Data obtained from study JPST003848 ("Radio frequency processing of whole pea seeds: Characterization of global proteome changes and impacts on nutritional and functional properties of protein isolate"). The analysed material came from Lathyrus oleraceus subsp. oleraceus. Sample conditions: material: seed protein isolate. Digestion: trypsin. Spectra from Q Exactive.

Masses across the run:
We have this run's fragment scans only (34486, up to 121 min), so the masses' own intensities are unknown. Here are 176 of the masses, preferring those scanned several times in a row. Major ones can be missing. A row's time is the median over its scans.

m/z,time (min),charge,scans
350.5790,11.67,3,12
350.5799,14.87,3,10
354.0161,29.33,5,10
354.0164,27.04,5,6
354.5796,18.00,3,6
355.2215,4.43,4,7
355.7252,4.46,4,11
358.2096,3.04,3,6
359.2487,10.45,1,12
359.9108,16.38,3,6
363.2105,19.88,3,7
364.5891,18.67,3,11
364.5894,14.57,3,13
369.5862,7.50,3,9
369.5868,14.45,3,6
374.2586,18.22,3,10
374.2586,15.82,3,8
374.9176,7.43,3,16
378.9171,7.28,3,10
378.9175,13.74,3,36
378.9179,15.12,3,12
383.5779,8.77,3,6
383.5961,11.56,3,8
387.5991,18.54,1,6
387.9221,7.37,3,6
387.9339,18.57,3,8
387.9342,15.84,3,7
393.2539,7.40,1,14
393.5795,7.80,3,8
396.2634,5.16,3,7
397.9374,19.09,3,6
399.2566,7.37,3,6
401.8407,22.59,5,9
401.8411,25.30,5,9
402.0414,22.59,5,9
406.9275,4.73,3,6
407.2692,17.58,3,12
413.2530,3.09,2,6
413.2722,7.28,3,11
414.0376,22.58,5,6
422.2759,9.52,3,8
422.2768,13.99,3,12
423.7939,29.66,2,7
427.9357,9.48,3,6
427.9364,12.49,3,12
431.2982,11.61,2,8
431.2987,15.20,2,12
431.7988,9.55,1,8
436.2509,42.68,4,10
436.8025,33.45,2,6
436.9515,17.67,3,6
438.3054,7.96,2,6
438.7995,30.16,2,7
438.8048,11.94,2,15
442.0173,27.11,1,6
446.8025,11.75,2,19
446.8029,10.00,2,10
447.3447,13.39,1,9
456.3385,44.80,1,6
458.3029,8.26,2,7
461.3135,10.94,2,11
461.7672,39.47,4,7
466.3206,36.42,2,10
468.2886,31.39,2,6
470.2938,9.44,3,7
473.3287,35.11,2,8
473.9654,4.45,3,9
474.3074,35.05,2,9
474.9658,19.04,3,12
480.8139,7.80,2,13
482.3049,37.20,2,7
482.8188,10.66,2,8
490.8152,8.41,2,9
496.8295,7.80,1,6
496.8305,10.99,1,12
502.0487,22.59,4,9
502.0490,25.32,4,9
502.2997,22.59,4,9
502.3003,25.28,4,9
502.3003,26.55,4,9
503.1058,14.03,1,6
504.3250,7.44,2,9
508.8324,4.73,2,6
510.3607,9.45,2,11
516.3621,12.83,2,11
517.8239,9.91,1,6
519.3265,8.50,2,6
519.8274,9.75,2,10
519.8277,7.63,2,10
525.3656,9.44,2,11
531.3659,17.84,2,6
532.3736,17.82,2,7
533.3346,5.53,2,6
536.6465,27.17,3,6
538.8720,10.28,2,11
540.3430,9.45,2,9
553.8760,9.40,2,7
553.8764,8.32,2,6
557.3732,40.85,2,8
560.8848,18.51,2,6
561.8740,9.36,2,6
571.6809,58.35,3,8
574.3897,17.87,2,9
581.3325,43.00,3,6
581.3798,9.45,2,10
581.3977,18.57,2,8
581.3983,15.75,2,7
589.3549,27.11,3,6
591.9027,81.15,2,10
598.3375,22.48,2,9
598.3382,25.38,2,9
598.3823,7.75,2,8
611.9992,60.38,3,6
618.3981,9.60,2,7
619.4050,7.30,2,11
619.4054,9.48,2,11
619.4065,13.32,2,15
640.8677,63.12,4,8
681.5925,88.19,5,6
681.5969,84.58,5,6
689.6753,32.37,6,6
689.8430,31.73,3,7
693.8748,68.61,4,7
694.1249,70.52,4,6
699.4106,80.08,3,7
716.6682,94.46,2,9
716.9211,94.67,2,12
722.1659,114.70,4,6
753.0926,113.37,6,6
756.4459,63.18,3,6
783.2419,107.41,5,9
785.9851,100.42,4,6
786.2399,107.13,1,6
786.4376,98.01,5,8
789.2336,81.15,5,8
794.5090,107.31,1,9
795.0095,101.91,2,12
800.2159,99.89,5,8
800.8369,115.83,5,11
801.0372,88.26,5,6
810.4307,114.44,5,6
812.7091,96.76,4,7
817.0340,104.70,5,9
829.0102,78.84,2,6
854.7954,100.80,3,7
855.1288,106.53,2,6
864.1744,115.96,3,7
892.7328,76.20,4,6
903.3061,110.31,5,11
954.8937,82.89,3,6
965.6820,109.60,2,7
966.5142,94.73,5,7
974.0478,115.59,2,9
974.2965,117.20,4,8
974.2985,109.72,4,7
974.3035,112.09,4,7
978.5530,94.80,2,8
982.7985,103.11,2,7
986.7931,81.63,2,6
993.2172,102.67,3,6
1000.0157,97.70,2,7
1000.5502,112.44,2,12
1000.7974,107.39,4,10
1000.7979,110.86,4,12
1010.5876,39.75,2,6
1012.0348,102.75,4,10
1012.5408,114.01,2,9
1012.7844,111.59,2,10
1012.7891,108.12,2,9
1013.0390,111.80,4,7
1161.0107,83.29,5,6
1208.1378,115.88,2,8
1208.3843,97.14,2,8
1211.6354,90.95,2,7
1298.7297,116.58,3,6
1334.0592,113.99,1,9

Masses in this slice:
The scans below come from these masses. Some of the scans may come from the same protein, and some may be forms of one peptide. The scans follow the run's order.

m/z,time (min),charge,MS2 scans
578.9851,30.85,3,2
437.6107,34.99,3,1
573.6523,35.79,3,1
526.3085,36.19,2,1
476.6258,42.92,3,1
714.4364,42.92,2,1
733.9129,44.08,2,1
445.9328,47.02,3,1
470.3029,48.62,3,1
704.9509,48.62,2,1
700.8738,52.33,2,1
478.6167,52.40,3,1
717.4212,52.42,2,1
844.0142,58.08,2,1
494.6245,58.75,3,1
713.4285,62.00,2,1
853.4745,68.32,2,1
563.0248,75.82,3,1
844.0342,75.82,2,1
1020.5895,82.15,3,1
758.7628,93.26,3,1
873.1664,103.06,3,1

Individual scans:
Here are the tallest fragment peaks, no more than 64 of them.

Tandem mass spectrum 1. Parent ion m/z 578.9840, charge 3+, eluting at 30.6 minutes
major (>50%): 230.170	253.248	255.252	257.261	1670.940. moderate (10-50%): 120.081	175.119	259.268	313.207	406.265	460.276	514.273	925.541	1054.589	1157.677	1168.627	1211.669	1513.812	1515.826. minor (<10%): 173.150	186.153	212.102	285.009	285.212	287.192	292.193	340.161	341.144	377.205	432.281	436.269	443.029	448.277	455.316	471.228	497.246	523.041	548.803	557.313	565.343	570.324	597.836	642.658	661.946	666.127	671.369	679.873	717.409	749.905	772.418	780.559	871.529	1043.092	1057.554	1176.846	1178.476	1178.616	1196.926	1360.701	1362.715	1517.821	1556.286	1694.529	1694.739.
Sequences that fit:
#1 (+229.16)-M(+15.99)FPNEK(+229.16)PNQR (highly likely)
From: Uncharacterized protein (KIW84_036123, A0A9D4Y434)
Interpreted peaks: 230.170 tag ion, 1211.669 y8, 1157.677 b6-CH4SO, 460.276 b2-CH4SO, 175.119 y1, 514.273 y4, 120.081 imm(F), 497.246 y4-NH3, 679.873 y9++, 671.369 b4-CH4SO, 871.529 y5, 548.803 y7-H2O++, 436.269 y5++, 377.205 b1

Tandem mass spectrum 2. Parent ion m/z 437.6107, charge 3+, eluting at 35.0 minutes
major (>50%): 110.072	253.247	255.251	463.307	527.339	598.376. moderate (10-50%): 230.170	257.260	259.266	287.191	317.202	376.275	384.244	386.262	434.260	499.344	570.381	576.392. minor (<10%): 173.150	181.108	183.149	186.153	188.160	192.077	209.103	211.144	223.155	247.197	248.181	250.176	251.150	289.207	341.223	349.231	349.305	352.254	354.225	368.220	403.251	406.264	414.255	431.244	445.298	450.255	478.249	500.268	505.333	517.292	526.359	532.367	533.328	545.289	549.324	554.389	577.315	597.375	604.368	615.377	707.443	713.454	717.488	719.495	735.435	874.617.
Sequences that fit:
#1 (+229.16)-SPIAHISK(+229.16) (almost certain)
From: acylaminoacyl-peptidase (KIW84_063256, A0A9D5A9E3)
Interpreted peaks: 110.072 imm(H), 598.376 b4, 463.307 y2, 527.339 b3, 230.170 tag ion, 317.202 b1, 376.275 y1, 576.392 y3, 499.344 a3, 570.381 a4, 386.262 a2, 223.155 y2-H2O++, 289.207 a1, 713.454 y4, 209.103 AH internal, 181.108 AH-CO internal, 251.150 HI internal, 735.435 b5, 707.443 a5, 414.255 b2, 183.149 PI-CO internal, 368.220 b5++, 445.298 y2-H2O, 211.144 PI internal

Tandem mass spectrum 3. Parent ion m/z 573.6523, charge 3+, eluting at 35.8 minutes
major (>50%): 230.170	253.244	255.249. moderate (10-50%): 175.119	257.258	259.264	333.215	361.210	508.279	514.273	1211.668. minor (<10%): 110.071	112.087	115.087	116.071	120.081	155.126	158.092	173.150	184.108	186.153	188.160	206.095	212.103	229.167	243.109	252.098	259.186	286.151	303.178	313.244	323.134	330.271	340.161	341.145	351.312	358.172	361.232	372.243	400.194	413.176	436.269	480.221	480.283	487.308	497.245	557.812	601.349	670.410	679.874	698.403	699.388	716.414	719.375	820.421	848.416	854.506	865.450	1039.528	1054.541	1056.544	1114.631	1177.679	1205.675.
Compared with scan 1, the neutral mass is about 16.00 Da lighter. The peaks in common include that scan's y1, y4, y5++, y8 and y9++. Shifted by that mass: scan 1's b1 to 361.210.
Sequences that fit:
#1 (+229.16)-MFPNEK(+229.16)PNQR (almost certain)
From: Uncharacterized protein (KIW84_036123, A0A9D4Y434)
Interpreted peaks: 230.170 tag ion, 361.210 b1, 508.279 b2, 1211.668 y8, 333.215 a1, 514.273 y4, 175.119 y1, 480.283 a2, 120.081 imm(F), 1205.675 b6, 497.245 y4-NH3, 698.403 PNEK(+229.16) internal, 1177.679 a6, 848.416 b5, 341.145 PNE internal, 340.161 PNQ internal, 400.194 y3-NH3, 719.375 b4, 436.269 y5++, 820.421 a5, 112.087 imm(R-NH3), 286.151 y2-NH3, 854.506 y5-NH3, 158.092 y1-NH3, 679.874 y9++, 601.349 NEK(+229.16) internal, 303.178 y2, 323.134 PNE-H2O internal, 557.812 y7++

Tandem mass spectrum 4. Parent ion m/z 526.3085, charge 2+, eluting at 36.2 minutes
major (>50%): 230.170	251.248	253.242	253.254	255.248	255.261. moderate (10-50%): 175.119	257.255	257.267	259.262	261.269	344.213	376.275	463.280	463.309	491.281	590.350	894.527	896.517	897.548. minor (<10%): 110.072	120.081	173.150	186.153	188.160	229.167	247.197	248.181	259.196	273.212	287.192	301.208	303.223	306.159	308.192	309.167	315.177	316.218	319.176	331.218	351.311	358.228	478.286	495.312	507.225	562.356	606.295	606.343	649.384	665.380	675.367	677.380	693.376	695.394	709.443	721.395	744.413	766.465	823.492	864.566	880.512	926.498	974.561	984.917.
Sequences that fit:
#1 (+229.16)-TFQSLAR (about even)
From: Cytochrome P450 (KIW84_041935, A0A9D5AM35), if the peptide is right
Interpreted peaks: 230.170 tag ion, 175.119 y1, 693.376 b4, 478.286 b2, 606.343 b3, 120.081 imm(F), 331.218 b1, 675.367 b4-H2O, 721.395 y6, 303.223 a1, 665.380 a4

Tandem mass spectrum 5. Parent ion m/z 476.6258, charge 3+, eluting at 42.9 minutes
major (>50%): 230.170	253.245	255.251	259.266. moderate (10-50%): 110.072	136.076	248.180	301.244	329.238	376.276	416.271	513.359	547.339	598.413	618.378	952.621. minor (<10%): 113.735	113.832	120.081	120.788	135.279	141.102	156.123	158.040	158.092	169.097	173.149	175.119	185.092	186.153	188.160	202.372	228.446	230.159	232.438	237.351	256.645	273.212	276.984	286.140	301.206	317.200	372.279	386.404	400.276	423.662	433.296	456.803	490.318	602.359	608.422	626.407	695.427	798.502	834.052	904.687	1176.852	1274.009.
Sequences that fit:
#1 (+229.16)-VSPLSPAGNK(+229.16) (almost certain)
From: ubiquitinyl hydrolase 1 (KIW84_065218, A0A9D5AC56)
Interpreted peaks: 230.170 tag ion, 416.271 b2, 547.339 y3, 376.276 y1, 618.378 y4, 329.238 b1, 598.413 a4, 301.244 a1, 695.427 b5-H2O, 626.407 b4, 490.318 y2

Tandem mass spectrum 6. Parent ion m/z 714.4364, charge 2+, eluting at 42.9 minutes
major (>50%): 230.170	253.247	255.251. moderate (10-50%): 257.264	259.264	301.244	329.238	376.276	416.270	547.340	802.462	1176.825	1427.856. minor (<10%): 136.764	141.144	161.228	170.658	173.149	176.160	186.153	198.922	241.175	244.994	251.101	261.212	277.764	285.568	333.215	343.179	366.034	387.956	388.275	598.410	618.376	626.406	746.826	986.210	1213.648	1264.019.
The same neutral mass as scan 5, at another charge and at about the same time. Recurring here: that scan's b1, b2, b4, y1, y3 and y4.
Sequences that fit:
#1 (+229.16)-VSPLSPAGNK(+229.16) (almost certain)
From: ubiquitinyl hydrolase 1 (KIW84_065218, A0A9D5AC56)
Interpreted peaks: 230.170 tag ion, 416.270 b2, 301.244 a1, 1427.856 precursor, 329.238 b1, 802.462 y6, 547.340 y3, 376.276 y1, 388.275 a2, 626.406 b4, 618.376 y4, 598.410 a4

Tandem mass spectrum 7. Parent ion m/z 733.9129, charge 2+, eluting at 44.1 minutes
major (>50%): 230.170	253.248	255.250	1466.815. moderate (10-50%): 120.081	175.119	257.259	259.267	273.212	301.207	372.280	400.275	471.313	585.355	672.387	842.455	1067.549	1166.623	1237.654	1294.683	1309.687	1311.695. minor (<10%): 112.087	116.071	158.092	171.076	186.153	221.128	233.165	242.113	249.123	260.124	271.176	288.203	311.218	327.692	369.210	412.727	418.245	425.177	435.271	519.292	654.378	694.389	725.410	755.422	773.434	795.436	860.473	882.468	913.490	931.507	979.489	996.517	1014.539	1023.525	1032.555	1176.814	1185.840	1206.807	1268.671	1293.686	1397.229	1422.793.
Sequences that fit:
#1 (+229.16)-AVANSTSATFLR (almost certain)
From: 26S proteasome regulatory subunit 4 A (KIW84_061794, A0A9D4W3D9)
Interpreted peaks: 230.170 tag ion, 1466.815 precursor, 301.207 b1, 175.119 y1, 273.212 a1, 1067.549 y10, 400.275 b2, 585.355 b4, 842.455 b7-H2O, 120.081 imm(F), 1166.623 y11, 372.280 a2, 672.387 b5, 471.313 b3, 860.473 b7, 773.434 b6, 271.176 y2-NH3, 996.517 y9, 1014.539 b9-H2O, 931.507 b8, 882.468 y8, 418.245 y3-NH3, 242.113 TSA-H2O internal, 694.389 y6, 1032.555 b9, 288.203 y2, 158.092 y1-NH3, 249.123 TF internal, 435.271 y3, 112.087 imm(R-NH3), 221.128 TF-CO internal, 913.490 b8-H2O, 260.124 TSA internal, 519.292 y4-NH3, 755.422 b6-H2O, 795.436 y7, 654.378 b5-H2O, 979.489 y9-NH3

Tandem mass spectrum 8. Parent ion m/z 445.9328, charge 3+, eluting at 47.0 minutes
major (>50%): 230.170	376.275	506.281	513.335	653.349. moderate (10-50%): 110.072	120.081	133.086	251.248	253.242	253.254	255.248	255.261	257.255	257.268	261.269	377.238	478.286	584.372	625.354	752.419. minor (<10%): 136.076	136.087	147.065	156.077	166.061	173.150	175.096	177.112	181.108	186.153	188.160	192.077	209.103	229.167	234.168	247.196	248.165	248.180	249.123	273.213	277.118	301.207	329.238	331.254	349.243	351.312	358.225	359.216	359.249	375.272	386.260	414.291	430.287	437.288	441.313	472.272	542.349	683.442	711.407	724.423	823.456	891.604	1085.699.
Sequences that fit:
#1 (+229.16)-FEFVAHK(+229.16) (almost certain)
From: GOLD domain-containing protein (KIW84_020064, A0A9D4Y8P1)
Interpreted peaks: 506.281 b2, 376.275 y1, 653.349 b3, 513.335 y2, 230.170 tag ion, 110.072 imm(H), 120.081 imm(F), 625.354 a3, 478.286 a2, 377.238 b1, 584.372 y3, 752.419 b4, 349.243 a1, 724.423 a4, 823.456 b5, 209.103 AH internal, 359.249 y1-NH3, 181.108 AH-CO internal, 683.442 y4, 249.123 EF-CO internal, 277.118 EF internal

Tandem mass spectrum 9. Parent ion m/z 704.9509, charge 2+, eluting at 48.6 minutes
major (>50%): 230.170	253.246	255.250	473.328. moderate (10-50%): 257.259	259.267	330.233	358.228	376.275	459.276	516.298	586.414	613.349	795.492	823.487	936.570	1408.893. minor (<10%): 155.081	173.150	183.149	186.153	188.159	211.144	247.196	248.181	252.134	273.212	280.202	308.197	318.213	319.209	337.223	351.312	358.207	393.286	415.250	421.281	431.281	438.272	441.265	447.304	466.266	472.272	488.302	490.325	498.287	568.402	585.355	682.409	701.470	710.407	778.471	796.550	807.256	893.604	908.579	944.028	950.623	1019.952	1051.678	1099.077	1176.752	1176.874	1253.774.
Sequences that fit:
#1 (+229.16)-QTGPPILPK(+229.16) (almost certain)
From: soluble epoxide hydrolase (KIW84_030578, A0A9D4XT00)
Interpreted peaks: 473.328 y2, 230.170 tag ion, 516.298 b3, 358.228 b1, 1408.893 precursor, 823.487 b6, 330.233 a1, 795.492 a6, 376.275 y1, 459.276 b2, 613.349 b4, 586.414 y3, 936.570 b7, 893.604 y6, 431.281 a2, 308.197 PPI internal, 421.281 PPIL internal, 796.550 y5, 682.409 a5, 498.287 b3-H2O, 252.134 GPP internal, 710.407 b5, 447.304 y6++, 950.623 y7, 908.579 a7, 1051.678 y8, 585.355 a4, 568.402 y3-H2O, 441.265 b2-H2O, 488.302 a3

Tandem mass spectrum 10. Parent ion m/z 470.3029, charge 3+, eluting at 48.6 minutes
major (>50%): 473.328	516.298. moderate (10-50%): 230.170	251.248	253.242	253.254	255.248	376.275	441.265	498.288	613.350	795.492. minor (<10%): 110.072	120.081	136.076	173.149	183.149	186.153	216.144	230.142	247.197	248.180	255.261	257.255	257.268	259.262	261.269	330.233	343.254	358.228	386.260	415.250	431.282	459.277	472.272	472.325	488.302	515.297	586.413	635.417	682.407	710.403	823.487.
Same neutral mass as scan 9, in a different charge state and at about the same time. Recurring here: that scan's b2, b3, b4, b5, b6, y1, y2 and y3.
Sequences that fit:
#1 (+229.16)-QTGPPILPK(+229.16) (almost certain)
From: soluble epoxide hydrolase (KIW84_030578, A0A9D4XT00)
Interpreted peaks: 516.298 b3, 473.328 y2, 376.275 y1, 230.170 tag ion, 498.288 b3-H2O, 613.350 b4, 441.265 b2-H2O, 795.492 a6, 459.277 b2, 358.228 b1, 823.487 b6, 586.413 y3, 710.403 b5, 330.233 a1, 682.407 a5, 488.302 a3, 431.282 a2

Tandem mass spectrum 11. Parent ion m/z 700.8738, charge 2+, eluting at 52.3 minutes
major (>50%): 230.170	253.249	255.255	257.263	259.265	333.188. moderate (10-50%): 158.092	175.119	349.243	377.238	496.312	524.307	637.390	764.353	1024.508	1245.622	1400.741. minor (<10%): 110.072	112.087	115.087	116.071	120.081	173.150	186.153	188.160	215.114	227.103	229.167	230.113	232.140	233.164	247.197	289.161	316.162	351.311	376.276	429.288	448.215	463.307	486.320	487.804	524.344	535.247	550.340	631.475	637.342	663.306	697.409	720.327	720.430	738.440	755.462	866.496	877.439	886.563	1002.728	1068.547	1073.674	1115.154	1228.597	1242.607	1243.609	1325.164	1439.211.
Sequences that fit:
#1 (+229.16)-FFITQSDTGR (almost certain)
From: ACT domain-containing protein ACR (KIW84_066208, A0A9D4WHK6)
Interpreted peaks: 230.170 tag ion, 333.188 y3, 524.307 b2, 377.238 b1, 349.243 a1, 637.390 b3, 175.119 y1, 1400.741 precursor, 158.092 y1-NH3, 496.312 a2, 1024.508 y9, 764.353 y7, 120.081 imm(F), 738.440 b4, 316.162 y3-NH3, 215.114 y2-NH3, 866.496 b5, 112.087 imm(R-NH3), 1068.547 b7, 720.430 b4-H2O, 232.140 y2, 663.306 y6, 877.439 y8, 448.215 y4, 535.247 y5

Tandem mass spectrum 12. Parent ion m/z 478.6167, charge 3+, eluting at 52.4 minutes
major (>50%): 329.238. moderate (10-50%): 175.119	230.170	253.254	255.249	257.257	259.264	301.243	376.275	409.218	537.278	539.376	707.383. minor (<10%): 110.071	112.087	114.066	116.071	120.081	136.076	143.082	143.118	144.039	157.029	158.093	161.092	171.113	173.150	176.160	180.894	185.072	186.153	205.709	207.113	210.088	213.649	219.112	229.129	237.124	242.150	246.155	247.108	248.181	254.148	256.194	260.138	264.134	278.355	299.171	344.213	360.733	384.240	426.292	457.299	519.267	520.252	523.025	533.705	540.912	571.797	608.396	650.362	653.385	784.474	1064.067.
Sequences that fit:
#1 (+229.16)-VPISTGLQYAR (almost certain)
From: acylaminoacyl-peptidase (KIW84_063256, A0A9D5A9E3)
Interpreted peaks: 329.238 b1, 230.170 tag ion, 301.243 a1, 175.119 y1, 707.383 y6, 537.278 y4, 539.376 b3, 409.218 y3, 426.292 b2, 650.362 y5, 520.252 y4-NH3, 229.129 y2-NH3, 136.076 imm(Y), 608.396 b4-H2O, 158.093 y1-NH3, 246.155 y2, 784.474 b6, 519.267 y4-H2O, 299.171 GLQ internal, 112.087 imm(R-NH3), 143.118 GL-CO internal, 171.113 GL internal, 242.150 LQ internal

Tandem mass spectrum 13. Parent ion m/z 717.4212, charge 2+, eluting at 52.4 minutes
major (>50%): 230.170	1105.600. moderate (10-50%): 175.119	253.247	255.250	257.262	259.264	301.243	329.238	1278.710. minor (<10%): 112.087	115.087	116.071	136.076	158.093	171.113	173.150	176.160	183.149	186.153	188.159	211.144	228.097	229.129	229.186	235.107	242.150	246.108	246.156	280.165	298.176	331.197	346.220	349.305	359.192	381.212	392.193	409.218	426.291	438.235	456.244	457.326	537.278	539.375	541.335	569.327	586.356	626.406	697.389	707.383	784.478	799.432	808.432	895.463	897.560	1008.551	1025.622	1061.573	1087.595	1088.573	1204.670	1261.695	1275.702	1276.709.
Same neutral mass as scan 12, in a different charge state and at about the same time. The peaks in common include that scan's b2, b3, b6, y1, y2, y3, y4 and y6.
Sequences that fit:
#1 (+229.16)-VPISTGLQYAR (almost certain)
From: acylaminoacyl-peptidase (KIW84_063256, A0A9D5A9E3)
Interpreted peaks: 230.170 tag ion, 1105.600 y10, 301.243 a1, 329.238 b1, 175.119 y1, 895.463 y8, 183.149 PI-CO internal, 784.478 b6, 1088.573 y10-NH3, 211.144 PI internal, 298.176 PIS internal, 392.193 y3-NH3, 707.383 y6, 158.093 y1-NH3, 229.129 y2-NH3, 456.244 PISTG internal, 1008.551 y9, 136.076 imm(Y), 569.327 PISTGL internal, 537.278 y4, 1087.595 y10-H2O, 539.375 b3, 897.560 b7, 808.432 y7, 426.291 b2, 1025.622 b8, 359.192 ISTG internal, 409.218 y3, 246.156 y2, 626.406 b4, 112.087 imm(R-NH3), 280.165 PIS-H2O internal, 242.150 LQ internal, 246.108 STG internal, 228.097 STG-H2O internal, 171.113 GL internal, 235.107 YA internal

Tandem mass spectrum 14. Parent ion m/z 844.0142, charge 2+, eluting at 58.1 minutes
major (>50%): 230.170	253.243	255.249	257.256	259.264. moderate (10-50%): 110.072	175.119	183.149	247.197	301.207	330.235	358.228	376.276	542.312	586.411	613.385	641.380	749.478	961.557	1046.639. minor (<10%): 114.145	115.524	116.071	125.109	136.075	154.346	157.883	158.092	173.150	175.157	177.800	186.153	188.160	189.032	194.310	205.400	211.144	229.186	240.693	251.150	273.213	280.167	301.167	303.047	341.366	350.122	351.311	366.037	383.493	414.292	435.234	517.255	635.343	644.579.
Sequences that fit:
#1 (+229.16)-QPSVPISYPIK(+229.16) (more likely than not)
From: mannosyl-glycoprotein endo-beta-N-acetylglucosaminidase (KIW84_053813, A0A9D5AHG3), if the peptide is right
Interpreted peaks: 230.170 tag ion, 586.411 y3, 358.228 b1, 330.235 a1, 376.276 y1, 542.312 b3, 641.380 b4, 1046.639 y7, 749.478 y4, 613.385 a4, 136.075 imm(Y)

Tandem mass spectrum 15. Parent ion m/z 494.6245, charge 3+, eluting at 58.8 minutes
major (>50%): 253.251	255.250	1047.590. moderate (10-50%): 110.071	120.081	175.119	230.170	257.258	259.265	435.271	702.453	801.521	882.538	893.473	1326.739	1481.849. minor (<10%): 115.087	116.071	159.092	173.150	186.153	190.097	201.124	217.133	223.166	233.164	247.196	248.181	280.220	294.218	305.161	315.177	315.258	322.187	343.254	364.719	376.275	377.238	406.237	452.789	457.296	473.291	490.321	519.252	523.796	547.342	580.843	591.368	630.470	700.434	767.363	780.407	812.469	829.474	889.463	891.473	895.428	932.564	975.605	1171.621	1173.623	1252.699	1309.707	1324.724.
Sequences that fit:
#1 (+229.16)-K(+229.16)DVMDLFR (almost certain)
From: Uncharacterized protein (KIW84_036123, A0A9D4Y434)
Interpreted peaks: 1047.590 b5, 230.170 tag ion, 702.453 b2, 120.081 imm(F), 435.271 y3, 175.119 y1, 1481.849 precursor, 801.521 b3, 780.407 y6, 305.161 y2-NH3, 932.564 b4, 322.187 y2, 294.218 b1++, 895.428 y7, 580.843 b6++

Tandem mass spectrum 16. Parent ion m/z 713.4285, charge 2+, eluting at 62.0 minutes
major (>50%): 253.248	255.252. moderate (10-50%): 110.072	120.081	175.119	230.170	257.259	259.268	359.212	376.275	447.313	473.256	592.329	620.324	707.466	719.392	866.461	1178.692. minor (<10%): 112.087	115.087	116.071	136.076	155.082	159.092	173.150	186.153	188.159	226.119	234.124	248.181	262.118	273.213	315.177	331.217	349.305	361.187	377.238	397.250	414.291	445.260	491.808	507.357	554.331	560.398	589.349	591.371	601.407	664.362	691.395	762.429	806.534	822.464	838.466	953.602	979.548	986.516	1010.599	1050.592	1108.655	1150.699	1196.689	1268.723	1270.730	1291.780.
Sequences that fit:
#1 (+229.16)-ENFVFIAK(+229.16) (almost certain)
From: 14-3-3 protein 9 (KIW84_056672, A0A9D4X3V0)
Interpreted peaks: 230.170 tag ion, 620.324 b3, 719.392 b4, 592.329 a3, 866.461 b5, 473.256 b2, 447.313 y2, 376.275 y1, 359.212 b1, 120.081 imm(F), 707.466 y4, 331.217 a1, 560.398 y3, 979.548 b6, 691.395 a4, 445.260 a2, 838.466 a5, 361.187 NFV internal, 806.534 y5, 953.602 y6, 1050.592 b7

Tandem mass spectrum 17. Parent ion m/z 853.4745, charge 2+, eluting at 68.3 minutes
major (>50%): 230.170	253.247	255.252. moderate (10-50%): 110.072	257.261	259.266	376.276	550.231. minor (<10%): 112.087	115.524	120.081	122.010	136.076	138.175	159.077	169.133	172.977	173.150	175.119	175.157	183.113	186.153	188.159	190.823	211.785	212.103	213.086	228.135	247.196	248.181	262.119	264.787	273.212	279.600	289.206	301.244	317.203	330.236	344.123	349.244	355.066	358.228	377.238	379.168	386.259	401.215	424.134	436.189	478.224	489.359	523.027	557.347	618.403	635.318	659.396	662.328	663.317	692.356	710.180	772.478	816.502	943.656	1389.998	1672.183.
Sequences that fit:
#1 [+229.1629]-C[+45.9877]GNLLNPTELK[+229.1629] (highly likely)
From: methionine--tRNA ligase (KIW84_073848, A0A9D4ZZL0)
Interpreted peaks: 230.170 tag ion, 376.276 y1, 550.231 b3, 816.502 y5, 663.317 b4, 489.359 y2, 635.318 a4, 436.189 b2, 618.403 y3, 379.168 b1

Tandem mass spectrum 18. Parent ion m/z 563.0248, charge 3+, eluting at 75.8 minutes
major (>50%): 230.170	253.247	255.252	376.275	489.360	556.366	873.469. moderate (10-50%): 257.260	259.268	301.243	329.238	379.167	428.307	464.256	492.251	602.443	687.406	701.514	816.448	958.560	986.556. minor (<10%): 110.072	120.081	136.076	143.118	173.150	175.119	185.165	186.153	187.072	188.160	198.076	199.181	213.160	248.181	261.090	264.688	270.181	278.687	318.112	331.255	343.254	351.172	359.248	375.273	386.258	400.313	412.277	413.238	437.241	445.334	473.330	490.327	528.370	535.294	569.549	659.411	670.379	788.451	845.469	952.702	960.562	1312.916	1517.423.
Sequences that fit:
#1 (+229.16)-VVQMEGLVILK(+229.16) (almost certain)
From: Eukaryotic translation initiation factor 3 subunit H (KIW84_035680, A0A9D4Y4D3)
Interpreted peaks: 873.469 b6, 489.360 y2, 376.275 y1, 556.366 b3, 230.170 tag ion, 602.443 y3, 329.238 b1, 428.307 b2, 816.448 b5, 687.406 b4, 986.556 b7, 958.560 a7, 301.243 a1, 701.514 y4, 185.165 LV-CO internal, 788.451 a5, 659.411 a4, 528.370 a3, 261.090 ME internal, 318.112 MEG internal, 845.469 a6, 187.072 EG internal, 670.379 b4-NH3, 213.160 LV internal, 270.181 GLV internal, 400.313 a2, 359.248 y1-NH3

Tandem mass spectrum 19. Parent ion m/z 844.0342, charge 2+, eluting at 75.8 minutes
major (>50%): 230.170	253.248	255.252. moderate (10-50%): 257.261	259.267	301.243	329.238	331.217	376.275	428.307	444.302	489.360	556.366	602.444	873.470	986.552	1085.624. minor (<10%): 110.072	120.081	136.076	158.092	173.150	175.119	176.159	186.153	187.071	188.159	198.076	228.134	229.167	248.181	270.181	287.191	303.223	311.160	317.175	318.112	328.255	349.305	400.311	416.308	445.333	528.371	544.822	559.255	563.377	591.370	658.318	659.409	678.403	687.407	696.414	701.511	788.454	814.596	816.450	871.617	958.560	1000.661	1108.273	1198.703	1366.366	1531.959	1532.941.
The same neutral mass as scan 18, in a different charge state and at about the same time. The peaks in common include scan 18's b4, b5, b6, b7, y1, y2, y3 and y4.
Sequences that fit:
#1 (+229.16)-VVQMEGLVILK(+229.16) (almost certain)
From: Eukaryotic translation initiation factor 3 subunit H (KIW84_035680, A0A9D4Y4D3)
Interpreted peaks: 230.170 tag ion, 329.238 b1, 376.275 y1, 986.552 b7, 301.243 a1, 873.470 b6, 428.307 b2, 556.366 b3, 489.360 y2, 1085.624 b8, 602.444 y3, 816.450 b5, 958.560 a7, 701.511 y4, 687.407 b4, 528.371 a3, 1198.703 b9, 871.617 y6, 788.454 a5, 814.596 y5, 400.311 a2, 318.112 MEG internal, 1000.661 y7, 270.181 GLV internal, 659.409 a4

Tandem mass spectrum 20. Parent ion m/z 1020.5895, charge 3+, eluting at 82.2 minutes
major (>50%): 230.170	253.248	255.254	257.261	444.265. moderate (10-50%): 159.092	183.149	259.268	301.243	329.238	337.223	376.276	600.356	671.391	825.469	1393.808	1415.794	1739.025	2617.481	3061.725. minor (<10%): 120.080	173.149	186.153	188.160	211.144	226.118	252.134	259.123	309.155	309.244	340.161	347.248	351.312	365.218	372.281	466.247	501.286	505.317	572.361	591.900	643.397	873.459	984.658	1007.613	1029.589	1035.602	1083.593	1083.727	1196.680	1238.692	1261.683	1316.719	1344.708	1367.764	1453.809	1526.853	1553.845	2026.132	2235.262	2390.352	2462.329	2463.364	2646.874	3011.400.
Sequences that fit: no reliable match

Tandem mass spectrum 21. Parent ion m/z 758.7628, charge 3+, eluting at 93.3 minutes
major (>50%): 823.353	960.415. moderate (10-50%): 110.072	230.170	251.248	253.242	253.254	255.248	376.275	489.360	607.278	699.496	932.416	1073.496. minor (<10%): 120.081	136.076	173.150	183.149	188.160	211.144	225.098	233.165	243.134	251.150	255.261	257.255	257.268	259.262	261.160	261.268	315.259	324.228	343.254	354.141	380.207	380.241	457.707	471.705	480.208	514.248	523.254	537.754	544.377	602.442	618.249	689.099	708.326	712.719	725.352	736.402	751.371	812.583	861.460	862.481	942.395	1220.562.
Sequences that fit:
#1 [+229.1629]-IC[+45.9877]DTDHLFLELPLLK[+229.1629] (highly likely)
From: methionine--tRNA ligase (KIW84_073848, A0A9D4ZZL0)
Interpreted peaks: 960.415 b6, 823.353 b5, 110.072 imm(H), 699.496 y4, 932.416 a6, 376.275 y1, 1073.496 b7, 230.170 tag ion, 489.360 y2, 607.278 b3, 1220.562 b8, 120.081 imm(F), 602.442 y3, 183.149 LP-CO internal, 261.160 LF internal, 233.165 LF-CO internal, 343.254 b1, 708.326 b4, 211.144 LP internal, 812.583 y5, 315.259 a1, 354.141 TDH internal, 942.395 b6-H2O, 471.705 b6-H2O++, 243.134 LE internal, 324.228 LPL internal, 251.150 HL internal

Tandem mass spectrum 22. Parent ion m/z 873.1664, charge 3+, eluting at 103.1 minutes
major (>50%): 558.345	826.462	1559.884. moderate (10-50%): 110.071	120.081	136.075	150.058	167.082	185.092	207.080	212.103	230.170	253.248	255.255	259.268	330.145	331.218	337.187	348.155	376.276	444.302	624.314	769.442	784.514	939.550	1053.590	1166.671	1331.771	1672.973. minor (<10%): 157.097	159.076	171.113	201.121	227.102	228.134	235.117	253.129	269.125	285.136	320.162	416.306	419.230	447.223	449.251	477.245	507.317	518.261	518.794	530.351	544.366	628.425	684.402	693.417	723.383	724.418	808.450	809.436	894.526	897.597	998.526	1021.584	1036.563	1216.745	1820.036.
Sequences that fit:
#1 (+229.16)-VLSVVGLLQDEVDPMVSVMK(+229.16) via the M+1 peak (more likely than not)
From: 26S proteasome regulatory subunit 4 A (KIW84_061794, A0A9D4W3D9), if the peptide is right
Interpreted peaks: 230.170 tag ion, 784.514 b6, 376.276 y1, 507.317 y2, 897.597 b7, 693.417 y4, 628.425 b4

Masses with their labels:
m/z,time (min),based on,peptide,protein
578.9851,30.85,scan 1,(+229.16)-M(+15.99)FPNEK(+229.16)PNQR,Uncharacterized protein (A0A9D4Y434)
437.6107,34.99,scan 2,(+229.16)-SPIAHISK(+229.16),acylaminoacyl-peptidase (A0A9D5A9E3)
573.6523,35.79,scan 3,(+229.16)-MFPNEK(+229.16)PNQR,Uncharacterized protein (A0A9D4Y434)
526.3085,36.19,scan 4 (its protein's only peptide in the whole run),(+229.16)-TFQSLAR (uncertain),"Cytochrome P450 (A0A9D5AM35), if the peptide is right (rests on one peptide)"
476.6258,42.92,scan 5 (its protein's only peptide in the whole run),(+229.16)-VSPLSPAGNK(+229.16),ubiquitinyl hydrolase 1 (A0A9D5AC56) (rests on one peptide)
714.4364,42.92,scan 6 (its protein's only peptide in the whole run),(+229.16)-VSPLSPAGNK(+229.16),ubiquitinyl hydrolase 1 (A0A9D5AC56) (rests on one peptide)
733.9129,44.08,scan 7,(+229.16)-AVANSTSATFLR,26S proteasome regulatory subunit 4 A (A0A9D4W3D9)
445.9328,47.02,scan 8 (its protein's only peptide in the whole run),(+229.16)-FEFVAHK(+229.16),GOLD domain-containing protein (A0A9D4Y8P1) (rests on one peptide)
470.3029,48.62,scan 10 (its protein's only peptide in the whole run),(+229.16)-QTGPPILPK(+229.16),soluble epoxide hydrolase (A0A9D4XT00) (rests on one peptide)
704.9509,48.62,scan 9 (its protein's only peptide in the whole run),(+229.16)-QTGPPILPK(+229.16),soluble epoxide hydrolase (A0A9D4XT00) (rests on one peptide)
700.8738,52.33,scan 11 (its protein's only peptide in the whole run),(+229.16)-FFITQSDTGR,ACT domain-containing protein ACR (A0A9D4WHK6) (rests on one peptide)
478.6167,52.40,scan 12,(+229.16)-VPISTGLQYAR,acylaminoacyl-peptidase (A0A9D5A9E3)
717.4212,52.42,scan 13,(+229.16)-VPISTGLQYAR,acylaminoacyl-peptidase (A0A9D5A9E3)
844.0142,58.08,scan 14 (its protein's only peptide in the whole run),(+229.16)-QPSVPISYPIK(+229.16) (uncertain),"mannosyl-glycoprotein endo-beta-N-acetylglucosaminidase (A0A9D5AHG3), if the peptide is right (rests on one peptide)"
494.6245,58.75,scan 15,(+229.16)-K(+229.16)DVMDLFR,Uncharacterized protein (A0A9D4Y434)
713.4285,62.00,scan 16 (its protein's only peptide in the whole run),(+229.16)-ENFVFIAK(+229.16),14-3-3 protein 9 (A0A9D4X3V0) (rests on one peptide)
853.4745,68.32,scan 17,[+229.1629]-C[+45.9877]GNLLNPTELK[+229.1629],methionine--tRNA ligase (A0A9D4ZZL0)
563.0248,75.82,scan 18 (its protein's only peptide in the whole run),(+229.16)-VVQMEGLVILK(+229.16),Eukaryotic translation initiation factor 3 subunit H (A0A9D4Y4D3) (rests on one peptide)
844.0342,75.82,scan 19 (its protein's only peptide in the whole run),(+229.16)-VVQMEGLVILK(+229.16),Eukaryotic translation initiation factor 3 subunit H (A0A9D4Y4D3) (rests on one peptide)
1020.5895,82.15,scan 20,unassigned,-
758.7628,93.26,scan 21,[+229.1629]-IC[+45.9877]DTDHLFLELPLLK[+229.1629],methionine--tRNA ligase (A0A9D4ZZL0)
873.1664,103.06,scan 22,(+229.16)-VLSVVGLLQDEVDPMVSVMK(+229.16) via the M+1 peak (uncertain),"26S proteasome regulatory subunit 4 A (A0A9D4W3D9), if the peptide is right"

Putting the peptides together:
- Scans 1, 3 and 15: 2 peptides of Uncharacterized protein (KIW84_036123, A0A9D4Y434). These scans cover residues 236-245 and 454-461 of its 471 residues.
- Scans 2, 12 and 13: 2 peptides of acylaminoacyl-peptidase (KIW84_063256, A0A9D5A9E3). These scans cover residues 746-753 and 769-779 of its 822 residues.
- Scans 17 and 21: 2 peptides of methionine--tRNA ligase (KIW84_073848, A0A9D4ZZL0). These scans cover residues 175-185 and 198-212 of its 809 residues.